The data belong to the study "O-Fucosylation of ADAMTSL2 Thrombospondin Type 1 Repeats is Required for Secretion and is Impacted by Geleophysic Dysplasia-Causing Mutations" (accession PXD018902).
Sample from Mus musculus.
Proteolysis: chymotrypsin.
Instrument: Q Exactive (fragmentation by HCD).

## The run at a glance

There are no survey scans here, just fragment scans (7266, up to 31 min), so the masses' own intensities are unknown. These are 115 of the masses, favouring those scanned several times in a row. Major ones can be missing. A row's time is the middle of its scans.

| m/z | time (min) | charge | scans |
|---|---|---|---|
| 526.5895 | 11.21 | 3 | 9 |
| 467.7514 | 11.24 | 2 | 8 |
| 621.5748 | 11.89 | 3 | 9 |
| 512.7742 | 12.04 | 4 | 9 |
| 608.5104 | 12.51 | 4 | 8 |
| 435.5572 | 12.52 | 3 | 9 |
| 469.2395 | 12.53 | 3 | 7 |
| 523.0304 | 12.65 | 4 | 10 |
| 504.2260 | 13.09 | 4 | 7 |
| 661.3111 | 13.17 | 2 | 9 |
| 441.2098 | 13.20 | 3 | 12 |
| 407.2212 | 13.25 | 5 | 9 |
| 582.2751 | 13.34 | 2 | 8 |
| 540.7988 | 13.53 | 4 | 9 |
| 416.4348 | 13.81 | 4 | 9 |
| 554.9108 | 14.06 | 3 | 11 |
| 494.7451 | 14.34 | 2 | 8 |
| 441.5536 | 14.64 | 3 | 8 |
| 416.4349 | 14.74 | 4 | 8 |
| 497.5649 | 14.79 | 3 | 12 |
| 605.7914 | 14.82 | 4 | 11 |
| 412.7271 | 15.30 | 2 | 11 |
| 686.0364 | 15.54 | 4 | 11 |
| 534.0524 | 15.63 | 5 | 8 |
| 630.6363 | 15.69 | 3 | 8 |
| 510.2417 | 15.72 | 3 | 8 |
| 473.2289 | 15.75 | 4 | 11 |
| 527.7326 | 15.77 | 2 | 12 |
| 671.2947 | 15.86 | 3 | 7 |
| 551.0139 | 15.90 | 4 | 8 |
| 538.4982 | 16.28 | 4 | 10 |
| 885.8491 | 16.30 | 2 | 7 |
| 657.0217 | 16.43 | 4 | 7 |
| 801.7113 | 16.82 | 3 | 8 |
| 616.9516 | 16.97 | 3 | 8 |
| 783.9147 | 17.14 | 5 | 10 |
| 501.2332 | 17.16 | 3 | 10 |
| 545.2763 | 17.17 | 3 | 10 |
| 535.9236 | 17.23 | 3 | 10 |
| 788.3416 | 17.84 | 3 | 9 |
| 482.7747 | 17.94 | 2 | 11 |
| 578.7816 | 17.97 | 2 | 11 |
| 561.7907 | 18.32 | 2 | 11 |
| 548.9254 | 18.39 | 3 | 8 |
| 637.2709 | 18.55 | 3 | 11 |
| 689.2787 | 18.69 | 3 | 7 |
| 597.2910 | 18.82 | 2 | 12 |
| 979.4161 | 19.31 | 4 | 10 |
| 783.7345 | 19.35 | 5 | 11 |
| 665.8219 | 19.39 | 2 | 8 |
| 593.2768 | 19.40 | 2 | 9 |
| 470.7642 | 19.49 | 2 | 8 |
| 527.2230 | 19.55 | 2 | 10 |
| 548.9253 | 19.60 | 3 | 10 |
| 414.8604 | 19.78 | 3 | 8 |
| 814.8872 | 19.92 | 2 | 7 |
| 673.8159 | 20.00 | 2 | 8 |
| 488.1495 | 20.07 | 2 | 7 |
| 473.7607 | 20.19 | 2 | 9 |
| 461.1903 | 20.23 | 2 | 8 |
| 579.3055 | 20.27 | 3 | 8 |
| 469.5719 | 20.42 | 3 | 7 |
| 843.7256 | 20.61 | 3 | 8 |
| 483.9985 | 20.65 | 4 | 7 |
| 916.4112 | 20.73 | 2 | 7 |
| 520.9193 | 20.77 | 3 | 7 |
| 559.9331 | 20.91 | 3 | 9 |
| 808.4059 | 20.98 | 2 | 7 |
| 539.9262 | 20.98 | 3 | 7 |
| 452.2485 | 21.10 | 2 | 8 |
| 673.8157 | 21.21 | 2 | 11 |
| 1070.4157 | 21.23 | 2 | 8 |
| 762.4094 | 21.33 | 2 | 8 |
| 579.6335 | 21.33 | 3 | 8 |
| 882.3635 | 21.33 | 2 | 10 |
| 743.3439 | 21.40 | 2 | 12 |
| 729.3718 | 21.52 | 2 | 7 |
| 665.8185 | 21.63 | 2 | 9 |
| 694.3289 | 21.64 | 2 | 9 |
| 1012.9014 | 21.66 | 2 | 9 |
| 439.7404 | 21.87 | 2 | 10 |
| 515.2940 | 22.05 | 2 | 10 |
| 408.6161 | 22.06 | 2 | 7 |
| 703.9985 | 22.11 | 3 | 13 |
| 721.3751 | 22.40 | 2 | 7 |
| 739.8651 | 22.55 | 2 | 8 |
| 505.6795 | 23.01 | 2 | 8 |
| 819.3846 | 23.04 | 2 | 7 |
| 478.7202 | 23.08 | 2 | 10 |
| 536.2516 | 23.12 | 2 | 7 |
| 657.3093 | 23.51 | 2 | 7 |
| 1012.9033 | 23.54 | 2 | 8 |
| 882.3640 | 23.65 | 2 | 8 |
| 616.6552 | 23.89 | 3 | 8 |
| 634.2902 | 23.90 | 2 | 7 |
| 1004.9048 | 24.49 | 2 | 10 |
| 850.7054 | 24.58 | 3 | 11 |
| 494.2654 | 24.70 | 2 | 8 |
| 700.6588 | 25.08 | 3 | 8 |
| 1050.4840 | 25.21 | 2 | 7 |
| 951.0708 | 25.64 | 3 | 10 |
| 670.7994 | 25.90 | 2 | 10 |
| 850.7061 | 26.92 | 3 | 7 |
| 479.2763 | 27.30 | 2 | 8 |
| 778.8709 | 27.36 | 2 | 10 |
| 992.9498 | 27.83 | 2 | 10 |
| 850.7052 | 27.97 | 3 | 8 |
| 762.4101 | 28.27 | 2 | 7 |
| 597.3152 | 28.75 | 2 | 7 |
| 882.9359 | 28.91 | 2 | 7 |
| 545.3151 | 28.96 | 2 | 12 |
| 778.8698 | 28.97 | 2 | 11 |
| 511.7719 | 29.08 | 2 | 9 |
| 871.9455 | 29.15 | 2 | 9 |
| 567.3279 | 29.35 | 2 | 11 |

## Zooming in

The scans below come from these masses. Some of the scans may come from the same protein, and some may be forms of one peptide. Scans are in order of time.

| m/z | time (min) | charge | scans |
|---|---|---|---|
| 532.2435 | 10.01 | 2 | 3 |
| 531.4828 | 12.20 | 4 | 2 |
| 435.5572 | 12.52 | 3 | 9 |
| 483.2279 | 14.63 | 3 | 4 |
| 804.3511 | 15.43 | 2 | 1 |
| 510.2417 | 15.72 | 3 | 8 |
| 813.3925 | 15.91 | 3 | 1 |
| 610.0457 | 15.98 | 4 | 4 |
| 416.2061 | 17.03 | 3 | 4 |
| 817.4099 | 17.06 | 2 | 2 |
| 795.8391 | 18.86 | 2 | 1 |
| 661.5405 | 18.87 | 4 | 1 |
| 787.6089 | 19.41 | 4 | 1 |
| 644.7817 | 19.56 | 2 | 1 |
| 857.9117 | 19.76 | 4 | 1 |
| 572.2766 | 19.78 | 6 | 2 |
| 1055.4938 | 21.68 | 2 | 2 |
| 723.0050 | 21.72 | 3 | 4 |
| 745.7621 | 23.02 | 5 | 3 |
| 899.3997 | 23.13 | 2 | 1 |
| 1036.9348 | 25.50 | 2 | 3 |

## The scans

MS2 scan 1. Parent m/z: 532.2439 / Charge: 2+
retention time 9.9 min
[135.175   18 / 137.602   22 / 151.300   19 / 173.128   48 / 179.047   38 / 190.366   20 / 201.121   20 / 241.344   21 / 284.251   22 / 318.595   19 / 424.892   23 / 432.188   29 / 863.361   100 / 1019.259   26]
Candidates, best first: {"TVPARDGTSC[+57.0215]": "uncertain"}
Source protein: ADAMTS-like protein 2 (Adamtsl2, Q7TSK7), if the peptide is right
Assignments: 173.128: a2, 179.047: y1, 201.121: b2, 432.188: y8++, 863.361: y8

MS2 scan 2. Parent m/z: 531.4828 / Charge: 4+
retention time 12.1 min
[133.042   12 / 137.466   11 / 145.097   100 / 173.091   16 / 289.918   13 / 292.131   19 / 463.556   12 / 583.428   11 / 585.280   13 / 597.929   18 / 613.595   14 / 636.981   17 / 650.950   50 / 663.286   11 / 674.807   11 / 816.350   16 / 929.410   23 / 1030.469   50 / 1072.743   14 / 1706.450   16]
Candidates, best first: {"TAC[+57.0215]SRSC[+57.0215]GGGVTSQERHC[+57.0215]L": "probable"}
Source protein: ADAMTS-like protein 2 (Adamtsl2, Q7TSK7)
Assignments: 133.042: Imm-C(cam), 145.097: a2, 173.091: b2, 292.131: y2, 650.950: y17+++, 663.286: b6, 929.410: y7, 1030.469: y8

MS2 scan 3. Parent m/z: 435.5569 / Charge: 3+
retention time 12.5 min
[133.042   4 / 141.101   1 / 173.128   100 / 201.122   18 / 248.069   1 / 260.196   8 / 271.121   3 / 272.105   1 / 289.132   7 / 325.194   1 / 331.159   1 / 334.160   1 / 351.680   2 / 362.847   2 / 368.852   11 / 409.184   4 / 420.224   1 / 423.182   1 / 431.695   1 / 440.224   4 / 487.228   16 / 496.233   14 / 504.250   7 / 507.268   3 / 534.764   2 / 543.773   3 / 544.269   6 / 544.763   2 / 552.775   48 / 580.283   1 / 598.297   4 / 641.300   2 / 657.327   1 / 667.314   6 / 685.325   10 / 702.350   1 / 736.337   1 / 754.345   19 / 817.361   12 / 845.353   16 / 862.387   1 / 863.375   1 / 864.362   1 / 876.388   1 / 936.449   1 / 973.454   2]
Candidates, best first: {"TVPARDGTSC[+57.0215]KL": "secure"}
Source protein: ADAMTS-like protein 2 (Adamtsl2, Q7TSK7)
Assignments: 133.042: Imm-C(cam), 173.128: a2, 201.122: b2, 248.069: internal SC[+57.0215], 260.196: y2, 289.132: internal C[+57.0215]K, 368.852: y10+++, 420.224: y3, 440.224: internal PARD, 504.250: y9++, 543.773: y10-H2O++, 544.269: y10-NH3++, 552.775: y10++, 936.449: y8

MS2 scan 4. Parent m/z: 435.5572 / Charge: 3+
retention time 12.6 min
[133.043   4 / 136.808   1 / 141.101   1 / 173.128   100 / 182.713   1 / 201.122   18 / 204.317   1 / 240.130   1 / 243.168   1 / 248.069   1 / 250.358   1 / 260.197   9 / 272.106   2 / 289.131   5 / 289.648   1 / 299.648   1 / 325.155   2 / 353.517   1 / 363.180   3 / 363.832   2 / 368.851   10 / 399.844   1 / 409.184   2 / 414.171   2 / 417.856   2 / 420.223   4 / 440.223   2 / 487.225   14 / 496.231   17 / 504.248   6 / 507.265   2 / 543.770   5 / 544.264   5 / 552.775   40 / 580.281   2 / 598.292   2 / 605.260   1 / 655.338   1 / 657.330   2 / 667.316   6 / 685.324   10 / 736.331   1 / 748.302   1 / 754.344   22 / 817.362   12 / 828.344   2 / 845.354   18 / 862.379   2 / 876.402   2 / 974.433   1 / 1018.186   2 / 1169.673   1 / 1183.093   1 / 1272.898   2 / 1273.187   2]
Same precursor as scan 3 and at about the same time. Shared peaks include scan 3's b2, y2, y3, y9++, y10++ and y10+++.
Candidates, best first: {"TVPARDGTSC[+57.0215]KL": "probable"}
Source protein: ADAMTS-like protein 2 (Adamtsl2, Q7TSK7)
Assignments: 133.043: Imm-C(cam), 173.128: a2, 201.122: b2, 243.168: y2-NH3, 248.069: internal SC[+57.0215], 260.197: y2, 289.131: internal C[+57.0215]K, 368.851: y10+++, 420.223: y3, 440.223: internal PARD, 504.248: y9++, 543.770: y10-H2O++, 544.264: y10-NH3++, 552.775: y10++, 598.292: internal PARDGT

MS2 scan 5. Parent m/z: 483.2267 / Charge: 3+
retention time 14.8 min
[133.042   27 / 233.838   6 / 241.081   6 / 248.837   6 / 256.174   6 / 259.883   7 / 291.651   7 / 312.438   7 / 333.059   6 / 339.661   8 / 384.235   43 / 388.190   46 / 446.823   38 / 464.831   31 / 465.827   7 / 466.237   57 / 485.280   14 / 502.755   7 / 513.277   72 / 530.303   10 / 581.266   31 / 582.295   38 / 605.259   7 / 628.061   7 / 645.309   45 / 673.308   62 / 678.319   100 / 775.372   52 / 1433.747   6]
Candidates, best first: {"RVQEC[+57.0215]PPDGRSF": "secure"}
Source protein: ADAMTS-like protein 2 (Adamtsl2, Q7TSK7)
Assignments: 133.042: Imm-C(cam), 256.174: b2, 339.661: y6++, 384.235: b3, 388.190: y7++, 466.237: y4, 485.280: a4, 513.277: b4, 581.266: y5, 645.309: a5, 673.308: b5, 678.319: y6, 775.372: y7

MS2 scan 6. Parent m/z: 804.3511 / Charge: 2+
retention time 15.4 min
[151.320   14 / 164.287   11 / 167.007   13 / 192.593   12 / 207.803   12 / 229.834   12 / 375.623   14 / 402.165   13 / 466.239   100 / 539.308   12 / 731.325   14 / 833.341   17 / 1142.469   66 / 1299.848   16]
Candidates, best first: {"C[+57.0215]RVQEC[+57.0215]PPDGRSF": "uncertain"}
Source protein: ADAMTS-like protein 2 (Adamtsl2, Q7TSK7), if the peptide is right
Assignments: 466.239: y4, 833.341: b6, 1142.469: b9

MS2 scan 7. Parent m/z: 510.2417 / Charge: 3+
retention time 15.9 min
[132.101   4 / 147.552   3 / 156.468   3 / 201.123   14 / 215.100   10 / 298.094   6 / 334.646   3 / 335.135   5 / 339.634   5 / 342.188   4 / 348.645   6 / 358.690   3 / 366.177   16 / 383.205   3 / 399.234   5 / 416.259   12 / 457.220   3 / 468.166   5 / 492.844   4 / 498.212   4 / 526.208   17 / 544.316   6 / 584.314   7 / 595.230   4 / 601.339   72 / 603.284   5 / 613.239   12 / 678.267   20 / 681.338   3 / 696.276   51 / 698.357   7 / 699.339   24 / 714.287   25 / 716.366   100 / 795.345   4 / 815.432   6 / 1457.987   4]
Candidates, best first: {"DLHC[+57.0215]STVDGQRQL": "secure"}
Source protein: ADAMTS-like protein 2 (Adamtsl2, Q7TSK7)
Assignments: 132.101: y1, 201.123: a2, 215.100: internal VD, 298.094: internal HC[+57.0215], 342.188: internal GQR, 348.645: b6-H2O++, 358.690: y6++, 366.177: b3, 399.234: y3-NH3, 416.259: y3, 498.212: a4, 526.208: b4, 544.316: y4, 584.314: y5-NH3, 595.230: b5-H2O, 601.339: y5, 613.239: b5, 696.276: b6-H2O, 698.357: y6-H2O, 699.339: y6-NH3, 714.287: b6, 716.366: y6, 795.345: b7-H2O, 815.432: y7

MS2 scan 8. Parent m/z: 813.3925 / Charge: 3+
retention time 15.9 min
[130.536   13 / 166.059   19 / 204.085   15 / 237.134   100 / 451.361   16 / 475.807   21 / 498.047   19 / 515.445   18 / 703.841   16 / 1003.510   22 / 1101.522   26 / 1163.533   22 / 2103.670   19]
Candidates, best first: {"VHISSKPC[+57.0215]DLHC[+57.0215]STVDGQRQL selected as M+1": "uncertain"}
Source protein: ADAMTS-like protein 2 (Adamtsl2, Q7TSK7), if the peptide is right
Assignments: 237.134: b2, 1003.510: y9, 1163.533: y10

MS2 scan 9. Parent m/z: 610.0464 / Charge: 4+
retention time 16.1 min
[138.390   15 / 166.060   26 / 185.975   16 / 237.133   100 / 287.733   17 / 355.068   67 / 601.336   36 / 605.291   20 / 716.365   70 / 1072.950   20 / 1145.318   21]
Candidates, best first: {"VHISSKPC[+57.0215]DLHC[+57.0215]STVDGQRQL": "uncertain"}
Source protein: ADAMTS-like protein 2 (Adamtsl2, Q7TSK7), if the peptide is right
Assignments: 237.133: b2, 601.336: y5, 716.365: y6

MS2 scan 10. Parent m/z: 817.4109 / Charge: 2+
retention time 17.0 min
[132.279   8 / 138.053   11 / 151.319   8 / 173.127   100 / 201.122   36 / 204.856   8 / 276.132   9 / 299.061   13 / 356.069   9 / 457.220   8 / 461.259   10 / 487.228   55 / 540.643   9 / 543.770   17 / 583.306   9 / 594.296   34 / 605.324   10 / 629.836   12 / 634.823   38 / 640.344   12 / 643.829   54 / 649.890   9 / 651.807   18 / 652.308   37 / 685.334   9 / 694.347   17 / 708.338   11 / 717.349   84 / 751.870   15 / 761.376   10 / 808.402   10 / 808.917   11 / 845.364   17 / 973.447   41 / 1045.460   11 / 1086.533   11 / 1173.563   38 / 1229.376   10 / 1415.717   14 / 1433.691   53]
Candidates, best first: {"TVPARDGTSC[+57.0215]KLTDL": "secure"}
Source protein: ADAMTS-like protein 2 (Adamtsl2, Q7TSK7)
Assignments: 173.127: a2, 201.122: b2, 461.259: y4, 634.823: b12-H2O++, 640.344: b6, 643.829: b12++, 694.347: b13++, 708.338: y13-H2O++, 717.349: y13++, 751.870: b14++, 808.402: precursor-H2O++, 1045.460: b10, 1173.563: b11, 1415.717: y13-H2O, 1433.691: y13

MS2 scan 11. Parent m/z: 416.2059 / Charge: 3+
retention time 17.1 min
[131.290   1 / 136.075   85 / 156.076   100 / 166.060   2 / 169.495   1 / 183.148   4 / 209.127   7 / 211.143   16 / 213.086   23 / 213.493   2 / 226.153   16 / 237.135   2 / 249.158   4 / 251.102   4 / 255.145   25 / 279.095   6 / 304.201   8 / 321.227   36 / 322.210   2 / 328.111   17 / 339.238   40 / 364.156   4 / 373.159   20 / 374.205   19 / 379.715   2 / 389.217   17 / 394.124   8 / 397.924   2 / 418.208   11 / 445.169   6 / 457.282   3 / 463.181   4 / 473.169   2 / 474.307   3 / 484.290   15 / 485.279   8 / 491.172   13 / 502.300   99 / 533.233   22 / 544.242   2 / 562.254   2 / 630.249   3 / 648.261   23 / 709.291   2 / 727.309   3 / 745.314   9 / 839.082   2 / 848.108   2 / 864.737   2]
Candidates, best first: {"KPLYPDDYVH": "secure"}
Source protein: ADAMTS-like protein 2 (Adamtsl2, Q7TSK7)
Assignments: 136.075: Imm-Y, 156.076: y1, 183.148: internal PL-CO, 209.127: b2-NH3, 211.143: internal PL, 213.086: internal PD, 226.153: b2, 237.135: y2-H2O, 251.102: internal DY-CO, 255.145: y2, 279.095: internal DY, 321.227: b3-H2O, 322.210: b3-NH3, 328.111: internal PDD, 339.238: b3, 364.156: y6-H2O++, 373.159: y6++, 374.205: internal PLY, 394.124: internal DDY, 418.208: y3, 474.307: a4, 484.290: b4-H2O, 485.279: b4-NH3, 491.172: internal YPDD, 502.300: b4, 533.233: y4, 630.249: y5-H2O, 648.261: y5, 727.309: y6-H2O, 745.314: y6

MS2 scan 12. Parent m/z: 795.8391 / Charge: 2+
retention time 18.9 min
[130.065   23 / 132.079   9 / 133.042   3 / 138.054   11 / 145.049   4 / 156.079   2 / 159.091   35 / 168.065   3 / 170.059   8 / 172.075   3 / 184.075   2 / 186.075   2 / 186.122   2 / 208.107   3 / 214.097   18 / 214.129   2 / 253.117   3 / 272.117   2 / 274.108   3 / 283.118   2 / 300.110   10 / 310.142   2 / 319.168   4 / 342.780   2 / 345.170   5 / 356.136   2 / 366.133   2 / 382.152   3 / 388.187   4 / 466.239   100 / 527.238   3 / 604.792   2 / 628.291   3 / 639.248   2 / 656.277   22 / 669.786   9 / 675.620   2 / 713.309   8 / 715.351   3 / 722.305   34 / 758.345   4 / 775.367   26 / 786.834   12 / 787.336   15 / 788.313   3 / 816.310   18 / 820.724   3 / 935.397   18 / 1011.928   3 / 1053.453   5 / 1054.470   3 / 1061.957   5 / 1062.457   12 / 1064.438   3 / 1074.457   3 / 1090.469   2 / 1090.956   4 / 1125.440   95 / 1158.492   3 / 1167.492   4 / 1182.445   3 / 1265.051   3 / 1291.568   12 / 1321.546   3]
Against scan 5, the neutral mass is about 143.01 Da heavier. Recurring here: scan 5's y4, y7 and y7++. Moved by the same mass: that scan's b3 to 527.238 (b4 here), b4 to 656.277 (b5 here), b5 to 816.310 (b6 here).
Candidates, best first: {"C[+39.9949]RVQEC[+57.0215]PPDGRSF": "favoured"}
Source protein: ADAMTS-like protein 2 (Adamtsl2, Q7TSK7), if the peptide is right
Assignments: 133.042: Imm-C(cam), 214.129: internal GR, 253.117: y2, 272.117: a2, 300.110: b2, 382.152: b3-NH3, 388.187: y7++, 466.239: y4, 527.238: b4, 639.248: b5-NH3, 656.277: b5, 669.786: b11++, 713.309: b12++, 758.345: y7-NH3, 775.367: y7, 786.834: precursor-H2O++, 787.336: precursor-NH3++, 788.313: a6, 816.310: b6, 935.397: y8, 1064.438: y9, 1125.440: b9, 1182.445: b10, 1291.568: y11, 1321.546: b11-NH3

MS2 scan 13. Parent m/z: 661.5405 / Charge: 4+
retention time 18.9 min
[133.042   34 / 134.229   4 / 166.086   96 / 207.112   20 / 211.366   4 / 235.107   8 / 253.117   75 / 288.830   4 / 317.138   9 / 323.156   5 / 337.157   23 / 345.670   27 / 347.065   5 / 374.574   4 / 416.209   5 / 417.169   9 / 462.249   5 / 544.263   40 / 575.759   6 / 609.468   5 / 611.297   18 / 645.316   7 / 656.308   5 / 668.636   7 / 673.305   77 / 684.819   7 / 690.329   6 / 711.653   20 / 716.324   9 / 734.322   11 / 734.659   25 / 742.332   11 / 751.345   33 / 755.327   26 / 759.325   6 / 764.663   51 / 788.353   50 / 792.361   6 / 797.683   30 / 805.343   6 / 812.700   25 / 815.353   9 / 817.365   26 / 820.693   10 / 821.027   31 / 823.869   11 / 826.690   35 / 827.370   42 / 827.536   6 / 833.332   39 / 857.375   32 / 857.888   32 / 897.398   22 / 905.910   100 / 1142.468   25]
Candidates, best first: {"C[+57.0215]RVQEC[+57.0215]PPDGRSFREEQC[+57.0215]VSF": "secure"}
Source protein: ADAMTS-like protein 2 (Adamtsl2, Q7TSK7)
Assignments: 133.042: a1, 166.086: y1, 235.107: y2-H2O, 253.117: y2, 317.138: b2, 337.157: b5++, 416.209: b3, 417.169: b6++, 544.263: b4, 668.636: b16+++, 673.305: b5, 742.332: y12-H2O++, 751.345: y12++, 764.663: b18+++, 797.683: b19+++, 805.343: a6, 826.690: b20+++, 833.332: b6, 857.375: y14++, 897.398: y15-NH3++, 905.910: y15++, 1142.468: b9

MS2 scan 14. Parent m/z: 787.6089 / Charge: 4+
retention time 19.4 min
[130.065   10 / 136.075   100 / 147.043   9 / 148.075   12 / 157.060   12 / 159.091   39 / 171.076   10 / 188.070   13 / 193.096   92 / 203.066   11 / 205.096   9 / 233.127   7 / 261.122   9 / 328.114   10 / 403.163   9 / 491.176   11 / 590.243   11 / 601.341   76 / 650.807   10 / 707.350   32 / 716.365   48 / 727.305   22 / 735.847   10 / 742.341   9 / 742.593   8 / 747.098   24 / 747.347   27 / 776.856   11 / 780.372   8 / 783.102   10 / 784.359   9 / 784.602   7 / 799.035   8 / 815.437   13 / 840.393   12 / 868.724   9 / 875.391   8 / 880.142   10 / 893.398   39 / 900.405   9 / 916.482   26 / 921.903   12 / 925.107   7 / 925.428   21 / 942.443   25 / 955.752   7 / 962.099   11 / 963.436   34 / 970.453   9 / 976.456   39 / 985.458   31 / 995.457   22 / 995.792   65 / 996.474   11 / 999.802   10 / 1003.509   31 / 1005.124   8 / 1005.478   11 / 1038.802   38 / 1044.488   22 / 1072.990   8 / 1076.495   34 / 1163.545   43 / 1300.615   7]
Candidates, best first: {"YPDDYVH[+57.0215]ISSKPC[+57.0215]DLHC[+57.0215]STVDGQRQL": "uncertain", "YPDDYVHISSK[+57.0215]PC[+57.0215]DLHC[+57.0215]STVDGQRQL": "outside chance"}
Source protein: ADAMTS-like protein 2 (Adamtsl2, Q7TSK7), if the peptide is right
Assignments, assuming the first: 136.075: Imm-Y, 233.127: a2, 261.122: b2, 328.114: internal PDD, 491.176: b4, 590.243: internal PDDYV, 601.341: y5, 650.807: y11++, 707.350: y12++, 716.365: y6, 783.102: precursor-H2O++++, 799.035: y20+++, 815.437: y7, 868.724: b22+++, 893.398: y15++, 916.482: y8, 963.436: b24+++, 995.457: y25+++, 995.792: y25+++ 13C, 1003.509: y9, 1044.488: y18++, 1163.545: y10, 1300.615: y11

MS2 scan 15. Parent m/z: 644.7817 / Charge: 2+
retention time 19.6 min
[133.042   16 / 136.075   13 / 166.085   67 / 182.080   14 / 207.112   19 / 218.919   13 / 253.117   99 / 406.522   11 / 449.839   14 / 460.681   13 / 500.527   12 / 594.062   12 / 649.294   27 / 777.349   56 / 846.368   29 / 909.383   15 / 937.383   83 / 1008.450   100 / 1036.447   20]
Candidates, best first: {"SFREEQC[+57.0215]VSF": "secure"}
Source protein: ADAMTS-like protein 2 (Adamtsl2, Q7TSK7)
Assignments: 133.042: Imm-C(cam), 166.085: y1, 207.112: a2, 253.117: y2, 460.681: b7-NH3++, 649.294: b5, 777.349: b6, 909.383: a7, 937.383: b7, 1008.450: a8, 1036.447: b8

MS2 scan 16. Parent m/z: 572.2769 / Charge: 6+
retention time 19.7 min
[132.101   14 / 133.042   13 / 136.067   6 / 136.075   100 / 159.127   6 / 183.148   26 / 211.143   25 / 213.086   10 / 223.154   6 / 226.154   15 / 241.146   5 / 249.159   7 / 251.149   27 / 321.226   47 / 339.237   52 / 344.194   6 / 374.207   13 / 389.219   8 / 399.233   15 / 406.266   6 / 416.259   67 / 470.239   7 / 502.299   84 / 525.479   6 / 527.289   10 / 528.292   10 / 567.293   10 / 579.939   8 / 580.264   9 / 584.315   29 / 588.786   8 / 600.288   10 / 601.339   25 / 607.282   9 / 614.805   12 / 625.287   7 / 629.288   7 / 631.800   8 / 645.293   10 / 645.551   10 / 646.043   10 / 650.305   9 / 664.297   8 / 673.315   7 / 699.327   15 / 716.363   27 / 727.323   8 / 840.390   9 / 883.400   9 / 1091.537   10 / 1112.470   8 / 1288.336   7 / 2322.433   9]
Against scan 7, this peptide measures about 1899.91 Da heavier. Recurring here: that scan's y1, y3, y5 and y6.
Candidates, best first: {"KPLYPDDYVHISSKPC[+57.0215]DLHC[+57.0215]STVDGQRQL": "probable"}
Source protein: ADAMTS-like protein 2 (Adamtsl2, Q7TSK7)
Assignments: 132.101: y1, 133.042: Imm-C(cam), 136.075: Imm-Y, 183.148: internal PL-CO, 211.143: internal PL, 213.086: internal PD, 223.154: internal HI-CO, 226.154: b2, 251.149: internal HI, 321.226: b3-H2O, 339.237: b3, 374.207: internal PLY, 399.233: y3-NH3, 416.259: y3, 502.299: b4, 527.289: y4-NH3, 584.315: y5-NH3, 601.339: y5, 614.805: b10++, 716.363: y6, 1091.537: b9

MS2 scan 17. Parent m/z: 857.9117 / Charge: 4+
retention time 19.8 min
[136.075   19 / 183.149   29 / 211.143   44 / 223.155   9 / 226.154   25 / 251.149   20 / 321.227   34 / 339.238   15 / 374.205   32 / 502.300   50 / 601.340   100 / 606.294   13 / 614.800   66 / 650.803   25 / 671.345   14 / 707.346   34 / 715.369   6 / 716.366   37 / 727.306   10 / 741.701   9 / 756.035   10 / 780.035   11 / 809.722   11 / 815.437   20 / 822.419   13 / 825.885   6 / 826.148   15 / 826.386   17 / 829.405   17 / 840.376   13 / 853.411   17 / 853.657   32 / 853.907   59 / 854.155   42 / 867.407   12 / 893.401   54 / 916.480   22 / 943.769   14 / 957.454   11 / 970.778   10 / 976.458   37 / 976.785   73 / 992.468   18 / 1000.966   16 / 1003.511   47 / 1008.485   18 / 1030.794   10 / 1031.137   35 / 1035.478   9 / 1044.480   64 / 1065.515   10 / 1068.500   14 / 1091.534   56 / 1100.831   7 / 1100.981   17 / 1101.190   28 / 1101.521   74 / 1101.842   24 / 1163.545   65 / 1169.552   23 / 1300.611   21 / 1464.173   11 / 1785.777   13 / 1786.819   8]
The same neutral mass as scan 16, at another charge and at about the same time. Recurring here: that scan's b2, b3, b4, b9, b10++, y5 and y6.
Candidates, best first: {"KPLYPDDYVHISSKPC[+57.0215]DLHC[+57.0215]STVDGQRQL": "secure"}
Source protein: ADAMTS-like protein 2 (Adamtsl2, Q7TSK7)
Assignments: 136.075: Imm-Y, 183.149: internal PL-CO, 211.143: internal PL, 223.155: internal HI-CO, 226.154: b2, 251.149: internal HI, 321.227: b3-H2O, 339.238: b3, 374.205: internal PLY, 502.300: b4, 601.340: y5, 606.294: b10-NH3++, 614.800: b10++, 650.803: y11++, 671.345: b11++, 707.346: y12++, 716.366: y6, 727.306: internal PDDYVH, 756.035: b19+++, 780.035: y20+++, 815.437: y7, 822.419: b14++, 825.885: y28++++, 829.405: b7, 853.411: precursor-H2O++++, 853.657: precursor-NH3++++, 853.907: precursor-NH3++++ 13C, 854.155: precursor-NH3++++ 13C2, 867.407: y22+++, 893.401: y15++, 916.480: y8, 957.454: y16++, 976.458: y25+++, 976.785: y25+++ 13C, 992.468: b8, 1000.966: y17++, 1003.511: y9, 1008.485: b17++, 1030.794: y26+++, 1035.478: y18-H2O++, 1044.480: y18++, 1068.500: y27+++, 1091.534: b9, 1163.545: y10, 1169.552: y20++, 1300.611: y11, 1464.173: y25++, 1785.777: y15

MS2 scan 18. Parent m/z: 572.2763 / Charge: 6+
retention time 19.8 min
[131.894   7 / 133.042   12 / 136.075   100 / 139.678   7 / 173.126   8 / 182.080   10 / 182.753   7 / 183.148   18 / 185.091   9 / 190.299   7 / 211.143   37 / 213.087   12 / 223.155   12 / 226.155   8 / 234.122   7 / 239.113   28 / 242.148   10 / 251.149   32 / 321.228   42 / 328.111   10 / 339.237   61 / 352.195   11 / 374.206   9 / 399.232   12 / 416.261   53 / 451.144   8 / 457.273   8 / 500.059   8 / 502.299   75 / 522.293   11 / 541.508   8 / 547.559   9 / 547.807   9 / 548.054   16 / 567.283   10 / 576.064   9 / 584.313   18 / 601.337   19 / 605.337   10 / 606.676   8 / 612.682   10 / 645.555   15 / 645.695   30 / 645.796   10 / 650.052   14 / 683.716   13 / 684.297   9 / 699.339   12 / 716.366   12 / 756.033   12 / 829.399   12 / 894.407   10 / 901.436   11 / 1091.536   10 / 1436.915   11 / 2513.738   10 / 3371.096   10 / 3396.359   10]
Same neutral mass as scan 17, at another charge and at about the same time. The peaks in common include scan 17's b2, b3, b4, b7, b9, b19+++, y5 and y6.
Candidates, best first: {"KPLYPDDYVHISSKPC[+57.0215]DLHC[+57.0215]STVDGQRQL": "probable"}
Source protein: ADAMTS-like protein 2 (Adamtsl2, Q7TSK7)
Assignments: 133.042: Imm-C(cam), 136.075: Imm-Y, 183.148: internal PL-CO, 185.091: internal PD-CO, 211.143: internal PL, 213.087: internal PD, 223.155: internal HI-CO, 226.155: b2, 242.148: y2-H2O, 251.149: internal HI, 321.228: b3-H2O, 328.111: internal PDD, 339.237: b3, 374.206: internal PLY, 399.232: y3-NH3, 416.261: y3, 502.299: b4, 584.313: y5-NH3, 601.337: y5, 699.339: y6-NH3, 716.366: y6, 756.033: b19+++, 829.399: b7, 1091.536: b9

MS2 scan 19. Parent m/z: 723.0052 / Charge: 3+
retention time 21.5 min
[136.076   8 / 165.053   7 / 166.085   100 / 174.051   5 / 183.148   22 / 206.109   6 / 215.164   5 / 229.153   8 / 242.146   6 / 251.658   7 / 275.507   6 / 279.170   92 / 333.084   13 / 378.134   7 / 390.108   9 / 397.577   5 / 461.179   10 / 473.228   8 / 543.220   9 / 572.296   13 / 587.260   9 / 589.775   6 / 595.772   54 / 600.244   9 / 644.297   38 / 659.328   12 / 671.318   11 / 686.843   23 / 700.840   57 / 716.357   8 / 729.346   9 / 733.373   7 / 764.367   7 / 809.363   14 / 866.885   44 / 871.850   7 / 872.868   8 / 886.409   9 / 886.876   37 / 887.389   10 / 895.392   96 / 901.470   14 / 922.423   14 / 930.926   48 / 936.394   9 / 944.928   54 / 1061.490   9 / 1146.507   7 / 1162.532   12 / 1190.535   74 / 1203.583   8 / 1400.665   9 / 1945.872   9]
Candidates, best first: {"RGVC[+57.0215]VSGK[+57.0215]C[+57.0215]EPIGC[+57.0215]DGVLF": "probable"}
Source protein: ADAMTS-like protein 2 (Adamtsl2, Q7TSK7)
Assignments: 166.085: y1, 279.170: y2, 333.084: internal GC[+57.0215]D, 390.108: internal GC[+57.0215]DG, 473.228: b4, 543.220: internal PIGC[+57.0215]D, 572.296: b5, 587.260: b10-NH3++, 595.772: b10++, 600.244: internal PIGC[+57.0215]DG, 644.297: b11++, 659.328: b6, 700.840: b12++, 716.357: b7, 729.346: b13++, 809.363: b14++, 866.885: b15++, 886.876: b16-NH3++, 895.392: b16++, 901.470: b8, 944.928: b17++, 1061.490: b9, 1190.535: b10, 1400.665: b12

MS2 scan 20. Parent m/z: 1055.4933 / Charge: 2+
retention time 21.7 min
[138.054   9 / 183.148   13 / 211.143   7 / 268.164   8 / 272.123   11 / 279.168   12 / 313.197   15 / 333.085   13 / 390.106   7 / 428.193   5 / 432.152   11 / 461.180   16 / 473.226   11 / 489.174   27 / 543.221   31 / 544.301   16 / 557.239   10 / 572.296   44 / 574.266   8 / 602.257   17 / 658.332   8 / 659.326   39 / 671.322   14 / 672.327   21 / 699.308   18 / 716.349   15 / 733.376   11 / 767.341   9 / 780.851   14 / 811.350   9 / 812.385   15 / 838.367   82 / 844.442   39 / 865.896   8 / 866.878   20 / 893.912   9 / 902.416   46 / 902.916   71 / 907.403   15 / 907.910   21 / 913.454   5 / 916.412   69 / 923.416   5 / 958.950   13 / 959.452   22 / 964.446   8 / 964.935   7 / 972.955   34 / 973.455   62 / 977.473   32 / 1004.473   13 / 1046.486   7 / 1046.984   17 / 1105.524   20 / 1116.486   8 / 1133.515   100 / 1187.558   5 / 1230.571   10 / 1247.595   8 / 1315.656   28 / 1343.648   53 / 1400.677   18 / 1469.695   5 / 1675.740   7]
Relative to scan 19, this peptide measures about 57.02 Da lighter. The peaks in common include that scan's b4, b5, b6, b7 and y2. Moved by the same mass, divided by the ion's charge: scan 19's b8 to 844.442, b9 to 1004.473, b10 to 1133.515, b12 to 1343.648, b12++ to 672.327.
Candidates, best first: {"RGVC[+57.0215]VSGKC[+57.0215]EPIGC[+57.0215]DGVLF": "secure"}
Source protein: ADAMTS-like protein 2 (Adamtsl2, Q7TSK7)
Assignments: 183.148: internal PI-CO, 211.143: internal PI, 268.164: internal PIG, 272.123: internal DGV, 279.168: y2, 313.197: b3, 333.085: internal GC[+57.0215]D, 390.106: internal GC[+57.0215]DG, 428.193: internal PIGC[+57.0215], 432.152: internal C[+57.0215]DGV, 473.226: b4, 543.221: internal PIGC[+57.0215]D, 544.301: a5, 572.296: b5, 659.326: b6, 672.327: b12++, 716.349: b7, 767.341: y7, 780.851: b14++, 838.367: b15++, 844.442: b8, 866.878: b16++, 907.403: b17-H2O++, 907.910: b17-H2O++ 13C, 916.412: b17++, 959.452: y9-H2O, 964.446: b18-NH3++, 972.955: b18++, 973.455: b18++ 13C, 977.473: y9, 1004.473: b9, 1046.486: precursor-H2O++, 1046.984: precursor-NH3++, 1105.524: a10, 1116.486: b10-NH3, 1133.515: b10, 1230.571: b11, 1315.656: a12, 1343.648: b12, 1400.677: b13, 1675.740: b15

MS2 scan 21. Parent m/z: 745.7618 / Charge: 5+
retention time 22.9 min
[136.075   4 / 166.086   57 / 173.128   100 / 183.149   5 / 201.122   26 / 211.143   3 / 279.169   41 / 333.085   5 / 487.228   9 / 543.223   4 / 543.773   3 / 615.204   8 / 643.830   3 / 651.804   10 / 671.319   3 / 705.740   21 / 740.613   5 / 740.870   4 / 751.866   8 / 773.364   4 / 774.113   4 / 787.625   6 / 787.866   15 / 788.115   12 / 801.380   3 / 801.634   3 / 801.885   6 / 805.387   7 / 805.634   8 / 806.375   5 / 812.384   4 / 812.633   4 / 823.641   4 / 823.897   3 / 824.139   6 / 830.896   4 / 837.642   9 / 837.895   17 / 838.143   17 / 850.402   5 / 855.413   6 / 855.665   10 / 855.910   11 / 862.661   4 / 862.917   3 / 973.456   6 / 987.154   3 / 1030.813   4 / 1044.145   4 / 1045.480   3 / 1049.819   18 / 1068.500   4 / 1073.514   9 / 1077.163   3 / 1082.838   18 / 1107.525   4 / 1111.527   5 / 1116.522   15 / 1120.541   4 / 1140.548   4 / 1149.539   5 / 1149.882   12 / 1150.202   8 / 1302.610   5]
Against scan 10, this peptide measures about 2090.97 Da heavier. Shared peaks include that scan's b2, b10, b12++ and b14++.
Candidates, best first: {"TVPARDGTSC[+57.0215]KLTDLRGVC[+57.0215]VSGKC[+57.0215]EPIGC[+57.0215]DGVLF": "uncertain"}
Source protein: ADAMTS-like protein 2 (Adamtsl2, Q7TSK7), if the peptide is right
Assignments: 166.086: y1, 173.128: a2, 183.149: internal PI-CO, 201.122: b2, 211.143: internal PI, 279.169: y2, 333.085: internal GC[+57.0215]D, 543.223: internal PIGC[+57.0215]D, 643.830: b12++, 705.740: y32^5, 751.866: b14++, 1045.480: b10, 1116.522: b31+++, 1149.539: b32+++, 1149.882: b32+++ 13C

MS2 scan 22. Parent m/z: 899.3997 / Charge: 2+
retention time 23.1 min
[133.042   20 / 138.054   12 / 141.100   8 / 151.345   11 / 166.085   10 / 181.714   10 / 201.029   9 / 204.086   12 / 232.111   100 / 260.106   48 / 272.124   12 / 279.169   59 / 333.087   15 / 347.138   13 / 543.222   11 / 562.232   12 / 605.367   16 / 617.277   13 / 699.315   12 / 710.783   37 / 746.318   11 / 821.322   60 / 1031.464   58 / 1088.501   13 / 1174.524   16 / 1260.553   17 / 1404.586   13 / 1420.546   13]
Compared with scan 20, the neutral mass is about 312.19 Da lighter. The peaks in common include that scan's y2. Moved by the same mass: that scan's b5 to 260.106 (b2 here), b6 to 347.138 (b3 here), b10 to 821.322 (b7 here), b12 to 1031.464 (b9 here), b13 to 1088.501 (b10 here).
Candidates, best first: {"C[+57.0215]VSGKC[+57.0215]EPIGC[+57.0215]DGVLF": "secure"}
Source protein: ADAMTS-like protein 2 (Adamtsl2, Q7TSK7)
Assignments: 133.042: a1, 166.085: y1, 232.111: a2, 260.106: b2, 272.124: internal DGV, 279.169: y2, 333.087: internal GC[+57.0215]D, 347.138: b3, 543.222: internal PIGC[+57.0215]D, 710.783: b13++, 821.322: b7, 1031.464: b9, 1088.501: b10, 1420.546: b13

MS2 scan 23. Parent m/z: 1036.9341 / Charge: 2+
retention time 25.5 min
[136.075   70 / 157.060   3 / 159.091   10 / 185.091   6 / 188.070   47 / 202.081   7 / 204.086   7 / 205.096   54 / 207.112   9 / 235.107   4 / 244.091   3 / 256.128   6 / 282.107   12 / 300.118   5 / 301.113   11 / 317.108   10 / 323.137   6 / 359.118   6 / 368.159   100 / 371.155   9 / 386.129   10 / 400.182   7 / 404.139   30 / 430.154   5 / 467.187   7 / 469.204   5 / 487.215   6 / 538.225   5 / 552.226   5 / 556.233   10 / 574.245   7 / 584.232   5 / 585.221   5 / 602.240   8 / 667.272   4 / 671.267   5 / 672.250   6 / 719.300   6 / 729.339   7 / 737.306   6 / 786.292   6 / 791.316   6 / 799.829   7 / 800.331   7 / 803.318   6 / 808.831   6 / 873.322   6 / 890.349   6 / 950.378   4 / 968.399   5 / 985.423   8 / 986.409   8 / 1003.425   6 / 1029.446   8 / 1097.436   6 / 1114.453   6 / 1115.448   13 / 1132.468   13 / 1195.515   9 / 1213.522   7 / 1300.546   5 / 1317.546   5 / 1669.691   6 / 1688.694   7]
Candidates, best first: {"SDNSPTSNSLEGGADTTAYW": "secure"}
Source protein: ADAMTS-like protein 2 (Adamtsl2, Q7TSK7)
Assignments: 136.075: Imm-Y, 159.091: Imm-W, 185.091: internal SP, 202.081: internal NS, 205.096: y1, 207.112: internal AY-CO, 235.107: internal AY, 244.091: internal EGG, 301.113: internal GGAD, 317.108: b3, 368.159: y2, 386.129: b4-H2O, 400.182: internal NSPT, 404.139: b4, 487.215: internal PTSNS, 574.245: a6, 584.232: b6-H2O, 602.240: b6, 671.267: b7-H2O, 672.250: b7-NH3, 786.292: b8-NH3, 803.318: b8, 873.322: b9-NH3, 890.349: b9, 985.423: b10-H2O, 986.409: b10-NH3, 1003.425: b10, 1114.453: b11-H2O, 1115.448: b11-NH3, 1132.468: b11, 1317.546: b14, 1688.694: b18-NH3

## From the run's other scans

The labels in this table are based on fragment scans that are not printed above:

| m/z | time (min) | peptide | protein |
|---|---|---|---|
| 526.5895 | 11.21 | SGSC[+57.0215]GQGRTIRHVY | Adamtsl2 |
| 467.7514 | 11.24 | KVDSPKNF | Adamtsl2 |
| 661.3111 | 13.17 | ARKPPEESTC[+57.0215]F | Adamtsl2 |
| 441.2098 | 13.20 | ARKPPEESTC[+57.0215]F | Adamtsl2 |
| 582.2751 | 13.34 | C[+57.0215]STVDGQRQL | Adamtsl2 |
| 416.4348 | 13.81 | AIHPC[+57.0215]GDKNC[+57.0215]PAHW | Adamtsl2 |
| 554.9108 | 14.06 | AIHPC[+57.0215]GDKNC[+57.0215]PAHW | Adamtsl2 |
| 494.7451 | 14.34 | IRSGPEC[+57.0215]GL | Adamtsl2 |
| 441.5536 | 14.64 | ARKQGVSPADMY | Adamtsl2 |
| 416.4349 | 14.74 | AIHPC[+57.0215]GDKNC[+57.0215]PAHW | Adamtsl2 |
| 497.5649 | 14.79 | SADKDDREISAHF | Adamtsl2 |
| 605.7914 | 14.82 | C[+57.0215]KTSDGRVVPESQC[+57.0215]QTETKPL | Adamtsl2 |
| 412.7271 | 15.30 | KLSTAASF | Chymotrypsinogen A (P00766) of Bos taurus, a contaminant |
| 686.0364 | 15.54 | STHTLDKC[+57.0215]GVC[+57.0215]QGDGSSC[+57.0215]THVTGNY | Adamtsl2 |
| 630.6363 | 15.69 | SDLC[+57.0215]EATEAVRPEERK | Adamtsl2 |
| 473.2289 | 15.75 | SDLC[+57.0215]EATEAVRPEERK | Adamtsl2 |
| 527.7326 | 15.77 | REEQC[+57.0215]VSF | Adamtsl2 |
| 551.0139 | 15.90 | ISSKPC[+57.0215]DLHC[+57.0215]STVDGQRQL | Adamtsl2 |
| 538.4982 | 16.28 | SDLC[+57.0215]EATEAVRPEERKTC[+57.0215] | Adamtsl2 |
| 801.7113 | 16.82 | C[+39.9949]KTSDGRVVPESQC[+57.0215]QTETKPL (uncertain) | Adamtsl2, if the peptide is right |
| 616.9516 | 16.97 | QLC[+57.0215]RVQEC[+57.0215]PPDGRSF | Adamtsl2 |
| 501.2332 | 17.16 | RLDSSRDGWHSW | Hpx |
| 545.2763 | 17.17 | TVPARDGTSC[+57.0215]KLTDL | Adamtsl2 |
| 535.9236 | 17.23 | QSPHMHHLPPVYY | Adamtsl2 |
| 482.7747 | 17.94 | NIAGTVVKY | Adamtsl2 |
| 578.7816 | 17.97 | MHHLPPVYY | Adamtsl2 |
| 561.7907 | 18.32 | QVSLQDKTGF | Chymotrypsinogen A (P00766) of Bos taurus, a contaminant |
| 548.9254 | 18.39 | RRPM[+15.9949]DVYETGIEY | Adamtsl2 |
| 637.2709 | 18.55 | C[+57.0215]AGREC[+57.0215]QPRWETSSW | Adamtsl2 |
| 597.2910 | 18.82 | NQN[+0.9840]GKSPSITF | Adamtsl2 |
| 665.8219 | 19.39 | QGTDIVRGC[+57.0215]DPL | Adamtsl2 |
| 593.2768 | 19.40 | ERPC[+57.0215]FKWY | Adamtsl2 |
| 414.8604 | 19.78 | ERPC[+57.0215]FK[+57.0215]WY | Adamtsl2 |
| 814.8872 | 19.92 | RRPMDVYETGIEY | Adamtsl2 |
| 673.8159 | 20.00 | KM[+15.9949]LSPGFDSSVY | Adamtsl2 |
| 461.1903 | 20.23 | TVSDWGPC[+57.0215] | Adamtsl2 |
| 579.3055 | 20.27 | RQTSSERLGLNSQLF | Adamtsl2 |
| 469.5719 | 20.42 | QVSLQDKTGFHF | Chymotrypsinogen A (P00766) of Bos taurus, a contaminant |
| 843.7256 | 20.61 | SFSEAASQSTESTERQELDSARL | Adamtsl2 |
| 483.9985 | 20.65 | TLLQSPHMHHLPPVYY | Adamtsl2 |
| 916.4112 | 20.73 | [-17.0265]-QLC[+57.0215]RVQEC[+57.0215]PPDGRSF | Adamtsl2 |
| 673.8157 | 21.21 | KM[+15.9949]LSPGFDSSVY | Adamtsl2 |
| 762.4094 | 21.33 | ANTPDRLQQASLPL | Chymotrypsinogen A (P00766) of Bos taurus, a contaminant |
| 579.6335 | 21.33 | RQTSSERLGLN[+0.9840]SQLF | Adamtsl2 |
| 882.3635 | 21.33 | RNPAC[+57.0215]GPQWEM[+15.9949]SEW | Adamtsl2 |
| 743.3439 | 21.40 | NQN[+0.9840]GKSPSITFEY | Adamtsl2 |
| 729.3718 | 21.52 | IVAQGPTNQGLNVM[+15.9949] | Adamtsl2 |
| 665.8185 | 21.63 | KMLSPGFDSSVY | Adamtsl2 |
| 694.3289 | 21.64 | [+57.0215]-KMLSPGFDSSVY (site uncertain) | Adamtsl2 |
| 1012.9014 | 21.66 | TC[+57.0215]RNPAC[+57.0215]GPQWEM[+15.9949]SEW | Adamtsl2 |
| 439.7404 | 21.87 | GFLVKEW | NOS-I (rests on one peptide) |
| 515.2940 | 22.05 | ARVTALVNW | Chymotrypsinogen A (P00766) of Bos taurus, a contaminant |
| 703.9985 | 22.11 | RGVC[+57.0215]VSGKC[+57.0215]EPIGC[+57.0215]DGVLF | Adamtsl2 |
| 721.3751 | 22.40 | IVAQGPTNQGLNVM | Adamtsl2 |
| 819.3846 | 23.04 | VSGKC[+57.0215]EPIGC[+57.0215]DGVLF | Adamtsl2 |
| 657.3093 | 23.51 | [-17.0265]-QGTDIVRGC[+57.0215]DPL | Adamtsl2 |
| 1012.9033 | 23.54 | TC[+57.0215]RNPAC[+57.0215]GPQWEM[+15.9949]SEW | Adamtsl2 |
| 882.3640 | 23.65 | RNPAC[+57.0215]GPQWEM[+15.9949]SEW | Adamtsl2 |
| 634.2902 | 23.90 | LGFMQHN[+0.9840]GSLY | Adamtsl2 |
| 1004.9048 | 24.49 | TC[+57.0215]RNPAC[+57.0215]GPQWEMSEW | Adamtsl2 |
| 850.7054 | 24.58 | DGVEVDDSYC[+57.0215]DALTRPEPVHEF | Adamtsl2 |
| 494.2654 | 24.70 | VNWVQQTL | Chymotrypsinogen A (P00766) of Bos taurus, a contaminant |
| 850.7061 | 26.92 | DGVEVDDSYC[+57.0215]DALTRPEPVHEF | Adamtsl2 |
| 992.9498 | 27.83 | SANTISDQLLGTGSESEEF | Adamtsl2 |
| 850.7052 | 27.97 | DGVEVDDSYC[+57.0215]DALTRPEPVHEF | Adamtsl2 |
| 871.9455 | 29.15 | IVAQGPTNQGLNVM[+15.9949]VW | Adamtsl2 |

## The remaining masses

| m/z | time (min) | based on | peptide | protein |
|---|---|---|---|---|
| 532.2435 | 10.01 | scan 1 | TVPARDGTSC[+57.0215] (uncertain) | Adamtsl2, if the peptide is right |
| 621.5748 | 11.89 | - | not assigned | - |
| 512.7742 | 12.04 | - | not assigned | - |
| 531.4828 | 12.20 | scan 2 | TAC[+57.0215]SRSC[+57.0215]GGGVTSQERHC[+57.0215]L | Adamtsl2 |
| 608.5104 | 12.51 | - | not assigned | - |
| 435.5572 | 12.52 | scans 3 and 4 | TVPARDGTSC[+57.0215]KL | Adamtsl2 |
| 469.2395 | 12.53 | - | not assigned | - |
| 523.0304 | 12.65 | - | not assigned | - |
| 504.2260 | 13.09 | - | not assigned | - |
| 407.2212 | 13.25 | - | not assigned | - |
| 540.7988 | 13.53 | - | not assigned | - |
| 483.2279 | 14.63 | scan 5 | RVQEC[+57.0215]PPDGRSF | Adamtsl2 |
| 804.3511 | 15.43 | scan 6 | C[+57.0215]RVQEC[+57.0215]PPDGRSF (uncertain) | Adamtsl2, if the peptide is right |
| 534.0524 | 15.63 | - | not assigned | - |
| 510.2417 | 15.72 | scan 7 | DLHC[+57.0215]STVDGQRQL | Adamtsl2 |
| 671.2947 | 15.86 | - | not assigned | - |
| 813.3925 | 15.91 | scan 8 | VHISSKPC[+57.0215]DLHC[+57.0215]STVDGQRQL selected as M+1 (uncertain) | Adamtsl2, if the peptide is right |
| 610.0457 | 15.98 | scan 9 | VHISSKPC[+57.0215]DLHC[+57.0215]STVDGQRQL (uncertain) | Adamtsl2, if the peptide is right |
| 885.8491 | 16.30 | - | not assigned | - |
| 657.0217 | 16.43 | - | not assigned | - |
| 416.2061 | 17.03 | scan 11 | KPLYPDDYVH | Adamtsl2 |
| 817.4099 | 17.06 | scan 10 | TVPARDGTSC[+57.0215]KLTDL | Adamtsl2 |
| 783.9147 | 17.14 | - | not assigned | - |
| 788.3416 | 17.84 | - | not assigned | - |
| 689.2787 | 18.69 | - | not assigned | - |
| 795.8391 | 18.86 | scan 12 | C[+39.9949]RVQEC[+57.0215]PPDGRSF (uncertain) | Adamtsl2, if the peptide is right |
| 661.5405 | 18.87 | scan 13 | C[+57.0215]RVQEC[+57.0215]PPDGRSFREEQC[+57.0215]VSF | Adamtsl2 |
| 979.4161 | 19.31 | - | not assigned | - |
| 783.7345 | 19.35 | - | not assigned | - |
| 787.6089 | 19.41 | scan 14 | YPDDYVH[+57.0215]ISSKPC[+57.0215]DLHC[+57.0215]STVDGQRQL (only a guess) | Adamtsl2, if the peptide is right |
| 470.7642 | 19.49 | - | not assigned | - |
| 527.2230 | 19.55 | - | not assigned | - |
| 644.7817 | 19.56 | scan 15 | SFREEQC[+57.0215]VSF | Adamtsl2 |
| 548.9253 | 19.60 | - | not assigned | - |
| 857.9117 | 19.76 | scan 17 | KPLYPDDYVHISSKPC[+57.0215]DLHC[+57.0215]STVDGQRQL | Adamtsl2 |
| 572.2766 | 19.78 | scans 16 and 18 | KPLYPDDYVHISSKPC[+57.0215]DLHC[+57.0215]STVDGQRQL | Adamtsl2 |
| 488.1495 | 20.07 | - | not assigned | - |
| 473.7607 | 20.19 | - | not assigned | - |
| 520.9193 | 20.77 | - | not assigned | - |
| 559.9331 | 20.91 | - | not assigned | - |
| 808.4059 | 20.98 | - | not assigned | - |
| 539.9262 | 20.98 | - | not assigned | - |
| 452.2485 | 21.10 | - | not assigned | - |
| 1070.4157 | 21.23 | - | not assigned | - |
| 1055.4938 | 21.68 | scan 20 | RGVC[+57.0215]VSGKC[+57.0215]EPIGC[+57.0215]DGVLF | Adamtsl2 |
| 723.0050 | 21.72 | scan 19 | RGVC[+57.0215]VSGK[+57.0215]C[+57.0215]EPIGC[+57.0215]DGVLF | Adamtsl2 |
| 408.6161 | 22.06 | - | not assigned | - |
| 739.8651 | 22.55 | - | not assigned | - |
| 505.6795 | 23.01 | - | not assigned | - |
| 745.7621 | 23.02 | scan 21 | TVPARDGTSC[+57.0215]KLTDLRGVC[+57.0215]VSGKC[+57.0215]EPIGC[+57.0215]DGVLF (uncertain) | Adamtsl2, if the peptide is right |
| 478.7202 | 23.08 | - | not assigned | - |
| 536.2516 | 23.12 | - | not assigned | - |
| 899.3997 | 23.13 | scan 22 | C[+57.0215]VSGKC[+57.0215]EPIGC[+57.0215]DGVLF | Adamtsl2 |
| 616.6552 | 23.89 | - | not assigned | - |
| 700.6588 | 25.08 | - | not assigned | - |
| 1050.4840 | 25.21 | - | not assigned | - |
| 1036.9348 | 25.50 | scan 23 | SDNSPTSNSLEGGADTTAYW | Adamtsl2 |
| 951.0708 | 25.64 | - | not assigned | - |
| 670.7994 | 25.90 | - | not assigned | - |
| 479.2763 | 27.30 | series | probably an ethoxylated polymer, one of a series with steps of C2H4O | - |
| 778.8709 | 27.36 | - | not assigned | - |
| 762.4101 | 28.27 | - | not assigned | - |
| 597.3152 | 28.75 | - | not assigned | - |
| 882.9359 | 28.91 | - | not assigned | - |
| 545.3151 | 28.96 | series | probably an ethoxylated polymer, one of a series with steps of C2H4O | - |
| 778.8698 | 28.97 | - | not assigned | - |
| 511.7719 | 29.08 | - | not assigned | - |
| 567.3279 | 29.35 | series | probably an ethoxylated polymer, one of a series with steps of C2H4O | - |

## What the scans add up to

- Scans 2, 3, 4, 5, 7, 10, 11, 13, 15, 16, 17, 18, 19, 20, 22 and 23: 12 peptides of ADAMTS-like protein 2 (Adamtsl2, Q7TSK7). These scans cover residues 30-49, 57-75, 100-120 and 133-195 of its 957 residues. Scans 1, 6, 8, 9, 12, 14 and 21 may belong here too.